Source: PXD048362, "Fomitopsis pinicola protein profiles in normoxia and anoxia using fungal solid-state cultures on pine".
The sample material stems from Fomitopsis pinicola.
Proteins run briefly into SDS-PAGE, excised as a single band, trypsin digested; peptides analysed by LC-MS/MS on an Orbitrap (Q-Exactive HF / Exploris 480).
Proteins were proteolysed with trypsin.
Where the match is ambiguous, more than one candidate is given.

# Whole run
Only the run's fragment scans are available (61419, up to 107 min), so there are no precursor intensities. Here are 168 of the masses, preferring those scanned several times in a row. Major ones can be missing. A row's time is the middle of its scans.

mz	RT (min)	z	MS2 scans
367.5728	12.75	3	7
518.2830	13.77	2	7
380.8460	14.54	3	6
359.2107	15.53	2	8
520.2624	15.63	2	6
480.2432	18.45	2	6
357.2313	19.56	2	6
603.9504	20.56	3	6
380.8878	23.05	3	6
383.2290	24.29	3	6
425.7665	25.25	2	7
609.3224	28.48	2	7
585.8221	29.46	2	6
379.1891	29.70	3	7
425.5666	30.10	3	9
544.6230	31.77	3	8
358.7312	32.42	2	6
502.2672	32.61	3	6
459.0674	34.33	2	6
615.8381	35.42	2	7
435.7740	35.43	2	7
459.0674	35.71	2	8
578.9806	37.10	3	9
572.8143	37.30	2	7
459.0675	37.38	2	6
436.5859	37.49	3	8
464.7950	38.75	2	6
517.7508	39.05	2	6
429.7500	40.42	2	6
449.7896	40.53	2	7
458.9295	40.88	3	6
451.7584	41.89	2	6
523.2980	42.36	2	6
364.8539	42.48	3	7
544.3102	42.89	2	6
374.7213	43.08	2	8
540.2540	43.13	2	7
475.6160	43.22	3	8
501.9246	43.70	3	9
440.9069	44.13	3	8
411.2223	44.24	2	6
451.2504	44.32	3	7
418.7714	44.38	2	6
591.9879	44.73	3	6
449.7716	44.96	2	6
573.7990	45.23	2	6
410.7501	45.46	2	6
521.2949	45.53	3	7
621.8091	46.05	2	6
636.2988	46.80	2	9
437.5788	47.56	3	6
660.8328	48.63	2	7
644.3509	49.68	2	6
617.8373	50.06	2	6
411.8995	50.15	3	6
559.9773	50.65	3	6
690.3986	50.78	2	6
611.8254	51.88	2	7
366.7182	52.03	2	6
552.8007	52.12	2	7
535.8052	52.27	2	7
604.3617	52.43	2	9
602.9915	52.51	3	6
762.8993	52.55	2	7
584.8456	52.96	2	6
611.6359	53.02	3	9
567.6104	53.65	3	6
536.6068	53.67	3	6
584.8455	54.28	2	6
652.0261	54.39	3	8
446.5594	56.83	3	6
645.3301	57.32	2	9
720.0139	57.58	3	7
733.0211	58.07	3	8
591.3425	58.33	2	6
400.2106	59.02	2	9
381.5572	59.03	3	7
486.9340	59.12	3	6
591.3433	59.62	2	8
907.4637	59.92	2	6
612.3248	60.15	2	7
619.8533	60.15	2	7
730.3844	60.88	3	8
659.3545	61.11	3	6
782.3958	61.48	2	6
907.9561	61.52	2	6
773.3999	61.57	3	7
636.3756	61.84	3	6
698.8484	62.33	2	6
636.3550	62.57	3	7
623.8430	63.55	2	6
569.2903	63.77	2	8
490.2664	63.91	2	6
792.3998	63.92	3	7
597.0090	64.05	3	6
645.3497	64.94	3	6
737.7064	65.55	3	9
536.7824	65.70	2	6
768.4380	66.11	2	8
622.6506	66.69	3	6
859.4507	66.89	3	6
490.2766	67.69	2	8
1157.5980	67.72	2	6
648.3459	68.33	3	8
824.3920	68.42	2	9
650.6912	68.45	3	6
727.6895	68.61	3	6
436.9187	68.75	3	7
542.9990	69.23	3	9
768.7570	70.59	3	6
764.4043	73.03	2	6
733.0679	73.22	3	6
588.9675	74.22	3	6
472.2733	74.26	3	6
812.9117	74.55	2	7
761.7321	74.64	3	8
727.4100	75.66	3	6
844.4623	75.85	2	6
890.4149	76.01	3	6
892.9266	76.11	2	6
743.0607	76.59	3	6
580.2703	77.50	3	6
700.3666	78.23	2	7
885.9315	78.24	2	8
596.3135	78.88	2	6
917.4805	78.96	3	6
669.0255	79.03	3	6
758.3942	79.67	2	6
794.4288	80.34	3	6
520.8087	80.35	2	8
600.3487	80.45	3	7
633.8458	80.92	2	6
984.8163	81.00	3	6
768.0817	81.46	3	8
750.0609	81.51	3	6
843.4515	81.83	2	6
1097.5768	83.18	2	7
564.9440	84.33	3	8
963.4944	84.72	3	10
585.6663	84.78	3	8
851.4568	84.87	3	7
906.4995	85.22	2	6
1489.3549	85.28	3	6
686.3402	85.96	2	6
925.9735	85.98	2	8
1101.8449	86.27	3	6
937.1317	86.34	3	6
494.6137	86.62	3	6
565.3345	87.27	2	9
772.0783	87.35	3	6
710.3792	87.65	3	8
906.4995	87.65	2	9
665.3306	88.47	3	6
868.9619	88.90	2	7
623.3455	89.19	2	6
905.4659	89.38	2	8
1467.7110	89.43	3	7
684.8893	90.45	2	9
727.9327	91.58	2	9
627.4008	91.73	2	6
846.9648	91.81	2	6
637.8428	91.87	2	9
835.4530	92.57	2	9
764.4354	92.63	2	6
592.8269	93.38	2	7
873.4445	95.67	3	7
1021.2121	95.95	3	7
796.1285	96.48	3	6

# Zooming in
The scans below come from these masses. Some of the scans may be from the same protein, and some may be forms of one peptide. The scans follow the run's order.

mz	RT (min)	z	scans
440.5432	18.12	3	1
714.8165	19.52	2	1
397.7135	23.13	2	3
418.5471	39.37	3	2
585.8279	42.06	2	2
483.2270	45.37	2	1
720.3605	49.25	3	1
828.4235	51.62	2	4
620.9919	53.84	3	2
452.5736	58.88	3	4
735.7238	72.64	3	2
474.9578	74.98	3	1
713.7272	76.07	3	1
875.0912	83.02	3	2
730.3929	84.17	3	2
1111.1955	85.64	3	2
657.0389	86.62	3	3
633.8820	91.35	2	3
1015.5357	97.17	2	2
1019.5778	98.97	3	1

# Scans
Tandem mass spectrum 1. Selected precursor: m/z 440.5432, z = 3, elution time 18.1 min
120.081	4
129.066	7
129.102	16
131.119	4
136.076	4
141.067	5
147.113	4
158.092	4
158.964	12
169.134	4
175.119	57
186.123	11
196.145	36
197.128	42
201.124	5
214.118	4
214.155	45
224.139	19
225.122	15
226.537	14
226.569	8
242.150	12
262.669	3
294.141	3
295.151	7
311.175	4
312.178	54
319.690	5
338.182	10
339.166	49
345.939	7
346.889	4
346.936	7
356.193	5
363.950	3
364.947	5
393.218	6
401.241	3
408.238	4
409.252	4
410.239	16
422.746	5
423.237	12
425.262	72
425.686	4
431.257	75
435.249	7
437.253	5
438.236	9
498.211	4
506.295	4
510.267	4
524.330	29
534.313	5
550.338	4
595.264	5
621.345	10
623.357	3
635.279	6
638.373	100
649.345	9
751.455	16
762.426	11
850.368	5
Call: IQDISQHC[Carbamidomethyl]YR
Chance of being right: 98%
Other possibilities: none in contention
Source protein: Mandelate racemase/muconate lactonizing enzyme C-terminal domain-containing protein (FOMPIDRAFT_156081, S8EAV9, Fomitopsis schrenkii)
Ions assigned: {"175.119": "y1", "339.166": "b3-H2O", "214.155": "a2", "224.139": "b2-H2O", "225.122": "b2-NH3", "242.150": "b2", "338.182": "y2", "635.279": "y4", "850.368": "y6", "595.264": "y9-NH3²⁺", "136.076": "Imm-Y", "425.686": "y6²⁺", "498.211": "y3", "158.092": "y1-NH3"}
Apparently also in the isolation window: QLNVIHR, 2+, precursor 440.26. Ions: y2 312.178, b3 356.193, y3 425.262, y4 524.330, y5 638.373, y6 751.455

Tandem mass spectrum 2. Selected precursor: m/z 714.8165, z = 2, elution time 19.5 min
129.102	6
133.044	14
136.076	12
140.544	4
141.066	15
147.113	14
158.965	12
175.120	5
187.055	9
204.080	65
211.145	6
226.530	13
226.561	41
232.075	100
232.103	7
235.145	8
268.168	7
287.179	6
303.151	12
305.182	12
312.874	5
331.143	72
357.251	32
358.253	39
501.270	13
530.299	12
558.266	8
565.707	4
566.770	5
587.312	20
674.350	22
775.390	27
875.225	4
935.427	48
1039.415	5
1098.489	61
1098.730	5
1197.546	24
Call: C[Carbamidomethyl]AVYC[Carbamidomethyl]TSGPQSAK
Chance of being right: 99%
Other possibilities: none in contention
Source protein: HpcH/HpaI aldolase/citrate lyase domain-containing protein (FOMPIDRAFT_1165948, S8E3M1, Fomitopsis schrenkii)
Ions assigned: {"232.075": "b2", "331.143": "b3", "204.080": "a2", "1098.489": "y10", "935.427": "y9", "775.390": "y8", "1197.546": "y11", "674.350": "y7", "587.312": "y6", "147.113": "y1", "133.044": "a1", "530.299": "y5", "303.151": "a3", "136.076": "Imm-Y", "305.182": "y3", "129.102": "y1-H2O"}

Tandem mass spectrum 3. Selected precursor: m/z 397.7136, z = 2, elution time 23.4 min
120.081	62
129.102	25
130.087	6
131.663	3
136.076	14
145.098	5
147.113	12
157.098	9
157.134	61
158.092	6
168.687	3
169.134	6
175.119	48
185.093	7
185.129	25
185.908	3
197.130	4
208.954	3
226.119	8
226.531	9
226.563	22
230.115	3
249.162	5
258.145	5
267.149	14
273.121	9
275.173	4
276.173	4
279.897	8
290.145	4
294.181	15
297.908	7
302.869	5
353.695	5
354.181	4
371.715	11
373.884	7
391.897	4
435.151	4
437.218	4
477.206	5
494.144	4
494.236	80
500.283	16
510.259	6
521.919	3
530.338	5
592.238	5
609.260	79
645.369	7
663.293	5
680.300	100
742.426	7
Call: no confident match

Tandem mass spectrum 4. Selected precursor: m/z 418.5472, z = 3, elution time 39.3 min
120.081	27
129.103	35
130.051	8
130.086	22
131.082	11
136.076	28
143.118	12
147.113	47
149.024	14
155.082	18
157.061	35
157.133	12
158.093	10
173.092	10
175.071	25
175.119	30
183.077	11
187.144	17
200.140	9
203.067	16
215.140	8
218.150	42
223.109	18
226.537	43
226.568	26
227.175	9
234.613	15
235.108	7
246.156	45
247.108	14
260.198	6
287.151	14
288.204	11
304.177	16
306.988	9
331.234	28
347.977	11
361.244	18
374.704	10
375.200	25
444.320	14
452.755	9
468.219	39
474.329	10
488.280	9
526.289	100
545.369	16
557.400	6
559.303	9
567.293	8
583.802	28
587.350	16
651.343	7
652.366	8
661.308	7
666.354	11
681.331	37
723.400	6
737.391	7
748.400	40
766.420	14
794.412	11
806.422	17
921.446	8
Call: SDFRPYLEAR
Chance of being right: 99%
Other possibilities: none in contention
Source protein: Mandelate racemase/muconate lactonizing enzyme C-terminal domain-containing protein (FOMPIDRAFT_156081, S8EAV9, Fomitopsis schrenkii)
Ions assigned: {"526.289": "y8²⁺", "246.156": "y2", "748.400": "y6", "175.119": "y1", "583.802": "y9²⁺", "136.076": "Imm-Y", "120.081": "Imm-F", "175.071": "a2", "375.200": "y3", "203.067": "b2", "374.704": "y6²⁺", "158.093": "y1-NH3", "488.280": "y4", "452.755": "y7²⁺", "651.343": "y5"}

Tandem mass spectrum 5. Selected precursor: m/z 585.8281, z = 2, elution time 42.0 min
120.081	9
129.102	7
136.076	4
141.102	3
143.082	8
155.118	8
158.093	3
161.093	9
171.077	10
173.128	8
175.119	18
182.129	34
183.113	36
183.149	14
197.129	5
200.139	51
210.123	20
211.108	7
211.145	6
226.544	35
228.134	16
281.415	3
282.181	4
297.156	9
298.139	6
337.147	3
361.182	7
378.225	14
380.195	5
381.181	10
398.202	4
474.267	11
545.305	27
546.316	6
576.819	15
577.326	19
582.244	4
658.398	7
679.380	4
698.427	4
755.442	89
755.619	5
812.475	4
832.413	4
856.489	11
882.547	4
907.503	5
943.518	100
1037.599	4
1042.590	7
Call: QVSTPIALGER
Chance of being right: 99%
Other possibilities: none in contention
Source protein: Mandelate racemase/muconate lactonizing enzyme C-terminal domain-containing protein (FOMPIDRAFT_156081, S8EAV9, Fomitopsis schrenkii)
Ions assigned: {"943.518": "y9", "755.442": "y7", "200.139": "a2", "545.305": "y5", "210.123": "b2-H2O", "175.119": "y1", "228.134": "b2", "576.819": "precursor-H2O²⁺", "378.225": "y7²⁺", "183.149": "PI-CO internal", "856.489": "y8", "474.267": "y4", "297.156": "b3-H2O", "211.108": "b2-NH3", "361.182": "y3", "1042.590": "y10", "211.145": "PI internal", "298.139": "b3-NH3", "679.380": "b7-H2O", "282.181": "PIA internal", "398.202": "b4-H2O", "158.093": "y1-NH3"}

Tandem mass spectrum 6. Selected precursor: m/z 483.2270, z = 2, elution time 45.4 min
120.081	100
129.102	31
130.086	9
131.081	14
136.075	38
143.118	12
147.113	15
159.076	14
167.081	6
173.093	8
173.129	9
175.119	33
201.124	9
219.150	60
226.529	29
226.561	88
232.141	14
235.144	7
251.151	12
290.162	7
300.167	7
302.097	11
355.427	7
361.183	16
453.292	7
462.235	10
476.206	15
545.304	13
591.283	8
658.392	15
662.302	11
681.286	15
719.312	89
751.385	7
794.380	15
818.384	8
Call: FVGWDADR
Chance of being right: 98%
Other possibilities: none in contention
Source protein: Mandelate racemase/muconate lactonizing enzyme C-terminal domain-containing protein (FOMPIDRAFT_156081, S8EAV9, Fomitopsis schrenkii)
Ions assigned: {"120.081": "Imm-F", "719.312": "y6", "219.150": "a2", "175.119": "y1", "361.183": "y3", "476.206": "y4", "302.097": "DAD internal", "662.302": "y5", "818.384": "y7"}

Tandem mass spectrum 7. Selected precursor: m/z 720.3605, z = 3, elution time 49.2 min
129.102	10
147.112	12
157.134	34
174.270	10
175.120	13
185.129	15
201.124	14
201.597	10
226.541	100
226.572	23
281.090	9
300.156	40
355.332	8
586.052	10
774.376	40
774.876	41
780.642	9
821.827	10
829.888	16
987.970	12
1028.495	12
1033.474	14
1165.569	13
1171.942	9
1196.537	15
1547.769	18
Call: ALDIAQPDVAHC[Carbamidomethyl]GGISELHR
Chance of being right: 90%
Other possibilities: none in contention
Source protein: Mandelate racemase/muconate lactonizing enzyme C-terminal domain-containing protein (FOMPIDRAFT_156081, S8EAV9, Fomitopsis schrenkii)
Ions assigned: {"774.876": "y14²⁺+i", "300.156": "b3", "774.376": "y14²⁺", "157.134": "a2", "1547.769": "y14", "829.888": "y15-NH3²⁺", "185.129": "b2", "201.124": "IS internal", "175.120": "y1", "1165.569": "y10", "1028.495": "y9", "987.970": "y18²⁺"}

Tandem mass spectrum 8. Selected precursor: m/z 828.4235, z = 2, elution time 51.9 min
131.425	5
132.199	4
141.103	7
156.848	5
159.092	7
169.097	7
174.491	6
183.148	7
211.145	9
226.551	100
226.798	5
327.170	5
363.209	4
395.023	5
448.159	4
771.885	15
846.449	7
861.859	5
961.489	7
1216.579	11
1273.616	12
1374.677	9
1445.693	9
Call: IPATGPSADGGTGWQIK
Chance of being right: 90%
Other possibilities: none in contention
Source protein: HpcH/HpaI aldolase/citrate lyase domain-containing protein (FOMPIDRAFT_1165948, S8E3M1, Fomitopsis schrenkii)
Ions assigned: {"771.885": "y16²⁺", "1273.616": "y13", "1216.579": "y12", "211.145": "b2", "1445.693": "y15", "1374.677": "y14", "183.148": "a2", "159.092": "Imm-W", "961.489": "y9", "846.449": "y8", "327.170": "PATG internal"}

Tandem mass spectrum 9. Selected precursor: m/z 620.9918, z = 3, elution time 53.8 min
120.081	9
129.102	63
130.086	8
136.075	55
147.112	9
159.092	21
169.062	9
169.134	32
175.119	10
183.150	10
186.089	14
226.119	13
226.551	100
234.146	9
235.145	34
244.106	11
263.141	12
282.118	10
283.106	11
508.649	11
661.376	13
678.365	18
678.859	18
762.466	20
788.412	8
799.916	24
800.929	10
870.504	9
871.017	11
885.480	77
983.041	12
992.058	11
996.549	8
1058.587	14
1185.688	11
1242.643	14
Call: VYGWIGGDKPSAVVEGAR
Chance of being right: 90%
Other possibilities: none in contention
Source protein: Mandelate racemase/muconate lactonizing enzyme C-terminal domain-containing protein (FOMPIDRAFT_156081, S8EAV9, Fomitopsis schrenkii)
Ions assigned: {"885.480": "y9", "136.075": "Imm-Y", "235.145": "a2", "799.916": "y16²⁺", "159.092": "Imm-W", "678.365": "y14²⁺", "1242.643": "y13", "263.141": "b2", "175.119": "y1", "996.549": "y10-NH3"}

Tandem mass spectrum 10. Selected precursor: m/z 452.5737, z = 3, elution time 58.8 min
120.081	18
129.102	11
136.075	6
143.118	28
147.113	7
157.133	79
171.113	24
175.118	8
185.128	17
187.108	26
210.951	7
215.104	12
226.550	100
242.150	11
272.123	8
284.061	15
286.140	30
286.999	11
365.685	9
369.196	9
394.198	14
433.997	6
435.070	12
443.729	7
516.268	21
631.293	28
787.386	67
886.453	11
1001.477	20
Call: ALGLDVGVDFHGR
Chance of being right: 99%
Other possibilities: none in contention
Source protein: Mandelate racemase/muconate lactonizing enzyme C-terminal domain-containing protein (FOMPIDRAFT_156081, S8EAV9, Fomitopsis schrenkii)
Ions assigned: {"157.133": "a2", "787.386": "y7", "286.140": "GLD internal", "631.293": "y5", "143.118": "LG-CO internal", "187.108": "DV-CO internal", "171.113": "LG internal", "516.268": "y4", "1001.477": "y9", "120.081": "Imm-F", "185.128": "b2", "394.198": "y7²⁺", "215.104": "DV internal", "886.453": "y8", "242.150": "b3", "365.685": "y6²⁺", "369.196": "y3", "175.118": "y1", "272.123": "DVG internal", "443.729": "y8²⁺"}

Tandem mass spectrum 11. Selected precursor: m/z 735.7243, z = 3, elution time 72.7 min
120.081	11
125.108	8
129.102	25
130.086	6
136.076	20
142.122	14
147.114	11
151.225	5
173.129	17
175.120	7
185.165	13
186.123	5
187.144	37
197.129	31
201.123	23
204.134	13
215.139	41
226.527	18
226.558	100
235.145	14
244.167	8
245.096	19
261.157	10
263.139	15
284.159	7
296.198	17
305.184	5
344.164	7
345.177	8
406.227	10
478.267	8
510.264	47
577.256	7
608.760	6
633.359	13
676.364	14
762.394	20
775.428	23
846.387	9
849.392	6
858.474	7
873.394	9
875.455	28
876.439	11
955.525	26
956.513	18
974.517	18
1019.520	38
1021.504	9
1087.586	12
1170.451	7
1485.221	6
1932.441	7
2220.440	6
Call: YVLDAGAQGVLVPM[Oxidation]VSTAAQAK
Chance of being right: 90%
Other possibilities: none in contention
Source protein: HpcH/HpaI aldolase/citrate lyase domain-containing protein (FOMPIDRAFT_1165948, S8E3M1, Fomitopsis schrenkii)
Ions assigned: {"510.264": "y10²⁺", "1019.520": "y10", "955.525": "y10-CH4SO", "129.102": "y1-H2O", "201.123": "y2-NH3", "775.428": "y8", "136.076": "Imm-Y", "263.139": "b2", "676.364": "y7", "235.145": "a2", "1087.586": "b11", "147.114": "y1", "478.267": "y10-CH4SO²⁺", "344.164": "VPM[Oxidation] internal", "858.474": "y9-CH4SO", "130.086": "y1-NH3"}

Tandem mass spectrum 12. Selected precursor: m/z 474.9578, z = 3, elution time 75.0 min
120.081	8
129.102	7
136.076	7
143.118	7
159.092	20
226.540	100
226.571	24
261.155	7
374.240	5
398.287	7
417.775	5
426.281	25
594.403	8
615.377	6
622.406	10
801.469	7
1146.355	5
Call: RLGVPVWQLLGGK
Chance of being right: 90%
Other possibilities: none in contention
Source protein: Mandelate racemase/muconate lactonizing enzyme C-terminal domain-containing protein (FOMPIDRAFT_156081, S8EAV9, Fomitopsis schrenkii)
Ions assigned: {"426.281": "b4", "159.092": "Imm-W", "622.406": "b6", "594.403": "a6", "261.155": "y3", "129.102": "y1-H2O", "801.469": "y7", "398.287": "a4", "615.377": "y6", "374.240": "y4"}

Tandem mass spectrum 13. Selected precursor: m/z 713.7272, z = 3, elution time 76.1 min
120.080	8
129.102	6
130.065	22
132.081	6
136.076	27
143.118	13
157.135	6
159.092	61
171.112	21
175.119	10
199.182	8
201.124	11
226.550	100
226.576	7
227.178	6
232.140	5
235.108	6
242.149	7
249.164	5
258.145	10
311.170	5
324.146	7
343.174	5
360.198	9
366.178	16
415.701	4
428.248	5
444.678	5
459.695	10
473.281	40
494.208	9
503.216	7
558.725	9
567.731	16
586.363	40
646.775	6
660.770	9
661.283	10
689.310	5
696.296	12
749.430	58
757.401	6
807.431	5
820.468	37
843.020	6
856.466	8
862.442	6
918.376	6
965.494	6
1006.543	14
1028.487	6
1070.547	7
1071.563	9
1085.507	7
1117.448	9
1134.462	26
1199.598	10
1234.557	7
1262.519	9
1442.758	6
Call: VAVSAVVASTALHASILADSEK
Chance of being right: 90%
Other possibilities: none in contention
Source protein: DAGKc domain-containing protein (FOMPIDRAFT_1119427, S8EF27, Fomitopsis schrenkii)
Ions assigned: {"171.112": "b2", "143.118": "a2", "258.145": "y2-H2O", "856.466": "y17²⁺", "1070.547": "y10", "129.102": "y1-H2O", "757.401": "y15²⁺", "1442.758": "y14", "862.442": "y8", "428.248": "b5"}
Apparently also in the isolation window: DLHWHNDSEWAYILQGR, 3+, precursor 714.00. Ions: y1 175.119, y2 232.140, y3 360.198, b3 366.178, y4 473.281, y5 586.363, b5 689.310, y6 749.430, y7 820.468, y8 1006.543, b9 1134.462

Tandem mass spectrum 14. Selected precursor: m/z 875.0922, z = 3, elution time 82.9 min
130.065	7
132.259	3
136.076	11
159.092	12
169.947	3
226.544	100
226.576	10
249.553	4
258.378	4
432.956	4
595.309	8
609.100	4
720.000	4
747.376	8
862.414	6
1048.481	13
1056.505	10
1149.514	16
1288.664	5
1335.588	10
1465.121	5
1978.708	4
Call: no peptide assigned

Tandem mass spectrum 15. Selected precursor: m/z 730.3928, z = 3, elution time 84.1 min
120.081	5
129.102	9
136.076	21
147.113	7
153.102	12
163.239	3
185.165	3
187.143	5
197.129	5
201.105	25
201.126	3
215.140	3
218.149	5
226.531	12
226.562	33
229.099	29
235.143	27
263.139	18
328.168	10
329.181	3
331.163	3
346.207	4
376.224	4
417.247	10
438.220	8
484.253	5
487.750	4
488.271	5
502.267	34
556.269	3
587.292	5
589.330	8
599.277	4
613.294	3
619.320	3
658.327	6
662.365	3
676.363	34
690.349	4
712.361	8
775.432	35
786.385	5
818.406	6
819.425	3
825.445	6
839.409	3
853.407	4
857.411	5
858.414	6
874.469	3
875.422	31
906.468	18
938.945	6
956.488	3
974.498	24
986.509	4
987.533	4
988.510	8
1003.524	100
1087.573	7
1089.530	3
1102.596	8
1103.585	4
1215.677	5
Compared with scan 11, the neutral mass is about 15.99 Da lighter. Recurring here: scan 11's b2, b11, y1, y7 and y8. Moved by the same mass, divided by the ion's charge: that scan's y10 to 1003.524, y10²⁺ to 502.267.
Call: YVLDAGAQGVLVPMVSTAAQAK
Chance of being right: 99%
Other possibilities: none in contention
Source protein: HpcH/HpaI aldolase/citrate lyase domain-containing protein (FOMPIDRAFT_1165948, S8E3M1, Fomitopsis schrenkii)
Ions assigned: {"1003.524": "y10", "775.432": "y8", "676.363": "y7", "502.267": "y10²⁺", "875.422": "b9", "229.099": "PM internal", "235.143": "a2", "201.105": "PM-CO internal", "974.498": "b10", "136.076": "Imm-Y", "906.468": "y9", "263.139": "b2", "328.168": "VPM internal", "417.247": "y4", "129.102": "y1-H2O", "589.330": "y6", "1102.596": "y11", "1087.573": "b11", "147.113": "y1", "858.414": "b9-H2O+i", "818.406": "b8", "1215.677": "y12", "218.149": "y2", "857.411": "b9-H2O", "197.129": "VP internal", "690.349": "b7", "376.224": "b3", "986.509": "y10-NH3", "346.207": "y3", "331.163": "STAA internal", "329.181": "y3-NH3", "956.488": "b10-H2O", "201.126": "y2-NH3"}

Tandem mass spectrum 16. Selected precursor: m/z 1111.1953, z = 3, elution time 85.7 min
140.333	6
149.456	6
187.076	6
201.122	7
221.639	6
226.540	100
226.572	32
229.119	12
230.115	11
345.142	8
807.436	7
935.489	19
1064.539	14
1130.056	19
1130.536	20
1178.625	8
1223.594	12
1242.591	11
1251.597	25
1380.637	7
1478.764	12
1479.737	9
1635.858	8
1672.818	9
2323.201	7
Call: VETQDGTVGWGEGTLEGHTEAIEGAYQDIIR
Chance of being right: 90%
Other possibilities: none in contention
Source protein: Mandelate racemase/muconate lactonizing enzyme C-terminal domain-containing protein (FOMPIDRAFT_156081, S8EAV9, Fomitopsis schrenkii)
Ions assigned: {"1251.597": "y23²⁺", "1130.056": "y21²⁺", "935.489": "y8", "1064.539": "y9", "1478.764": "y13", "229.119": "b2", "1242.591": "y23-H2O²⁺", "1672.818": "y15", "345.142": "TQD internal", "807.436": "y6", "201.122": "a2"}

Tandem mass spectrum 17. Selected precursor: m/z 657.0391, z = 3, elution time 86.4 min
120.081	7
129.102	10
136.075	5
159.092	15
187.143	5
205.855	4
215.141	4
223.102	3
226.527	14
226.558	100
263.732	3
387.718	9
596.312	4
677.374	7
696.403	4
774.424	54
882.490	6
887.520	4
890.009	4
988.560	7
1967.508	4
Call: ASKPALGAWVTLPGIFNAR
Chance of being right: 90%
Other possibilities: none in contention
Source protein: HpcH/HpaI aldolase/citrate lyase domain-containing protein (FOMPIDRAFT_1165948, S8E3M1, Fomitopsis schrenkii)
Ions assigned: {"774.424": "y7", "159.092": "Imm-W", "387.718": "y7²⁺", "677.374": "y6", "120.081": "Imm-F", "988.560": "y9", "882.490": "b9", "187.143": "TL-CO internal", "887.520": "y8", "696.403": "b8", "215.141": "TL internal"}

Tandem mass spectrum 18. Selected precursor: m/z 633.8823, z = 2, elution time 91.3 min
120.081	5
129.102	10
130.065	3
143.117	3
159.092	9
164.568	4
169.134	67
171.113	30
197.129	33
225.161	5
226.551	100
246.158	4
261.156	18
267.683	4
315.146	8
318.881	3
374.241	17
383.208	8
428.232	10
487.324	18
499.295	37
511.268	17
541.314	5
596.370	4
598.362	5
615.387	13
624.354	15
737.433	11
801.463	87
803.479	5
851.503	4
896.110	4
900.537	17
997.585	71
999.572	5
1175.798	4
Relative to scan 12, this peptide measures about 156.10 Da lighter. Shared peaks include that scan's y3, y4, y6 and y7.
Call: LGVPVWQLLGGK
Chance of being right: 99%
Other possibilities: none in contention
Source protein: Mandelate racemase/muconate lactonizing enzyme C-terminal domain-containing protein (FOMPIDRAFT_156081, S8EAV9, Fomitopsis schrenkii)
Ions assigned: {"801.463": "y7", "997.585": "y9", "169.134": "VP-CO internal", "499.295": "y9²⁺", "197.129": "VP internal", "171.113": "b2", "261.156": "y3", "487.324": "y5", "900.537": "y8", "511.268": "PVWQ internal", "374.241": "y4", "624.354": "PVWQL internal", "615.387": "y6", "737.433": "PVWQLL internal", "129.102": "y1-H2O", "428.232": "WQL internal", "159.092": "Imm-W", "315.146": "WQ internal", "383.208": "PVW internal", "541.314": "WQLL internal", "598.362": "y6-NH3", "143.117": "a2"}

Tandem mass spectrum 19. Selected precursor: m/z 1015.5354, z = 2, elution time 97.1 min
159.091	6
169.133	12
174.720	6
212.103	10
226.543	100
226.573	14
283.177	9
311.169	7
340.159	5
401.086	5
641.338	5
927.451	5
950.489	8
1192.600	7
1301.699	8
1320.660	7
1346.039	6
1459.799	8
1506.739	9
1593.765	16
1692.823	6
Call: GGPVLM[Oxidation]SAASGLDIALWDIK
Chance of being right: 60%
Other possibilities: none in contention
Source protein: Mandelate racemase/muconate lactonizing enzyme C-terminal domain-containing protein (FOMPIDRAFT_156081, S8EAV9, Fomitopsis schrenkii), if the peptide is right
Ions assigned: {"212.103": "b3", "283.177": "a4", "1301.699": "y12", "1459.799": "y14", "311.169": "b4", "159.091": "Imm-W"}
Apparently also in the isolation window: GPNAVSWQEIEAPLFSMR, 2+, precursor 1016.50. Ions: b4 340.159, y10 1192.600, y11 1320.660, y12 1506.739, y13 1593.765

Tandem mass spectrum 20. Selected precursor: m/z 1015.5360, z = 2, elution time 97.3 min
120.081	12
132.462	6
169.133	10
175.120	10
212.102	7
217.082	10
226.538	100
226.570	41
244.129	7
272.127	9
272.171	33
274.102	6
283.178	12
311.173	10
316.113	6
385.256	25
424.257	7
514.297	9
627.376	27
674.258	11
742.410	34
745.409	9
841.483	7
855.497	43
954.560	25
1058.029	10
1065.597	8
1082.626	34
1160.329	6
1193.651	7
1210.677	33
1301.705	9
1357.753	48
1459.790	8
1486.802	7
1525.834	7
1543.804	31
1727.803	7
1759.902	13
Call: GGPVLM[Oxidation]SAASGLDIALWDIK
Chance of being right: 90%
Other possibilities: none in contention
Source protein: Mandelate racemase/muconate lactonizing enzyme C-terminal domain-containing protein (FOMPIDRAFT_156081, S8EAV9, Fomitopsis schrenkii)
Ions assigned: {"283.178": "a4", "311.173": "b4", "1301.705": "y12", "1459.790": "y14", "424.257": "b5", "841.483": "y7-NH3", "212.102": "b3"}
Apparently also in the isolation window: DGVSEGEFQQVIDLELPR, 2+, precursor 1016.01. Ions: y1 175.120, b3 272.127, y2 272.171, y3 385.256, y4 514.297, y6 742.410, y7 855.497, y8 954.560, y9 1082.626, y10 1210.677, y11 1357.753, y12 1486.802, y15 1759.902

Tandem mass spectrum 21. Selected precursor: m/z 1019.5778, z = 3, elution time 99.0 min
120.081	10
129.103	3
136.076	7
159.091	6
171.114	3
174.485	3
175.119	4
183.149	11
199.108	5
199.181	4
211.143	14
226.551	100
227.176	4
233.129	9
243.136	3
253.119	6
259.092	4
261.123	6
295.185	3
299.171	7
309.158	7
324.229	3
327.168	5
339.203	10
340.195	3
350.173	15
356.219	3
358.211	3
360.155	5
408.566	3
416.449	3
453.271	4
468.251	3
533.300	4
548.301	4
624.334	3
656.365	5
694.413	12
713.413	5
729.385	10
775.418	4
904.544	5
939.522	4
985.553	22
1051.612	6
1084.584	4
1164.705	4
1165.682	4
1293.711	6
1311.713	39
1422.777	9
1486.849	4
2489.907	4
Call: LLEPLQPLFIEEPLLPTQPLEIADLSK
Chance of being right: 90%
Other possibilities: none in contention
Source protein: Mandelate racemase/muconate lactonizing enzyme C-terminal domain-containing protein (FOMPIDRAFT_156081, S8EAV9, Fomitopsis schrenkii)
Ions assigned: {"1311.713": "y12", "985.553": "y9", "694.413": "b6", "339.203": "PLQ internal", "729.385": "PLFIEE internal", "120.081": "Imm-F", "1422.777": "b12", "309.158": "PTQ-H2O internal", "1051.612": "b9", "1293.711": "y12-H2O", "904.544": "b8", "327.168": "PTQ internal", "656.365": "y12²⁺", "199.181": "a2", "533.300": "y5", "227.176": "b2", "775.418": "y7", "548.301": "y10-H2O²⁺", "453.271": "b4", "1164.705": "b10", "358.211": "PLF internal", "129.103": "y1-H2O", "356.219": "b3", "324.229": "PLL internal"}

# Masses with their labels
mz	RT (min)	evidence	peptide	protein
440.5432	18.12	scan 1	IQDISQHC[Carbamidomethyl]YR	Mandelate racemase/muconate lactonizing enzyme C-terminal domain-containing protein (S8EAV9)
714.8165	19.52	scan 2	C[Carbamidomethyl]AVYC[Carbamidomethyl]TSGPQSAK	HpcH/HpaI aldolase/citrate lyase domain-containing protein (S8E3M1)
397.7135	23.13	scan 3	no label	-
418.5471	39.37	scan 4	SDFRPYLEAR	Mandelate racemase/muconate lactonizing enzyme C-terminal domain-containing protein (S8EAV9)
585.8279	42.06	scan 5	QVSTPIALGER	Mandelate racemase/muconate lactonizing enzyme C-terminal domain-containing protein (S8EAV9)
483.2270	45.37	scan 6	FVGWDADR	Mandelate racemase/muconate lactonizing enzyme C-terminal domain-containing protein (S8EAV9)
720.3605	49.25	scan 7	ALDIAQPDVAHC[Carbamidomethyl]GGISELHR	Mandelate racemase/muconate lactonizing enzyme C-terminal domain-containing protein (S8EAV9)
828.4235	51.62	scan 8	IPATGPSADGGTGWQIK	HpcH/HpaI aldolase/citrate lyase domain-containing protein (S8E3M1)
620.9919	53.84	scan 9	VYGWIGGDKPSAVVEGAR	Mandelate racemase/muconate lactonizing enzyme C-terminal domain-containing protein (S8EAV9)
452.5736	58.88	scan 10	ALGLDVGVDFHGR	Mandelate racemase/muconate lactonizing enzyme C-terminal domain-containing protein (S8EAV9)
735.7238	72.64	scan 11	YVLDAGAQGVLVPM[Oxidation]VSTAAQAK	HpcH/HpaI aldolase/citrate lyase domain-containing protein (S8E3M1)
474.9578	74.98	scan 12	RLGVPVWQLLGGK	Mandelate racemase/muconate lactonizing enzyme C-terminal domain-containing protein (S8EAV9)
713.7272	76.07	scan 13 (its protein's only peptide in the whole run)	VAVSAVVASTALHASILADSEK	DAGKc domain-containing protein (S8EF27) (rests on one peptide)
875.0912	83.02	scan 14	no label	-
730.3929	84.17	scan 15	YVLDAGAQGVLVPMVSTAAQAK	HpcH/HpaI aldolase/citrate lyase domain-containing protein (S8E3M1)
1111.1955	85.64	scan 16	VETQDGTVGWGEGTLEGHTEAIEGAYQDIIR	Mandelate racemase/muconate lactonizing enzyme C-terminal domain-containing protein (S8EAV9)
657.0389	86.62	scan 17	ASKPALGAWVTLPGIFNAR	HpcH/HpaI aldolase/citrate lyase domain-containing protein (S8E3M1)
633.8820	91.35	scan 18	LGVPVWQLLGGK	Mandelate racemase/muconate lactonizing enzyme C-terminal domain-containing protein (S8EAV9)
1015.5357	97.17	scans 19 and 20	GGPVLM[Oxidation]SAASGLDIALWDIK	Mandelate racemase/muconate lactonizing enzyme C-terminal domain-containing protein (S8EAV9)
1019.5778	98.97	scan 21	LLEPLQPLFIEEPLLPTQPLEIADLSK	Mandelate racemase/muconate lactonizing enzyme C-terminal domain-containing protein (S8EAV9)

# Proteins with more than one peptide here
- Scans 1, 4, 5, 6, 7, 9, 10, 12, 16, 18, 20 and 21: 12 peptides of Mandelate racemase/muconate lactonizing enzyme C-terminal domain-containing protein (FOMPIDRAFT_156081, S8EAV9, Fomitopsis schrenkii). These scans cover residues 22-52, 54-71, 77-96, 99-111, 118-135, 174-186, 198-235 and 240-269 of its 384 residues. Scan 19 may belong here too.
- Scans 2, 8, 11, 15 and 17: 4 peptides of HpcH/HpaI aldolase/citrate lyase domain-containing protein (FOMPIDRAFT_1165948, S8E3M1, Fomitopsis schrenkii). These scans cover residues 12-30, 78-116 and 225-237 of its 278 residues.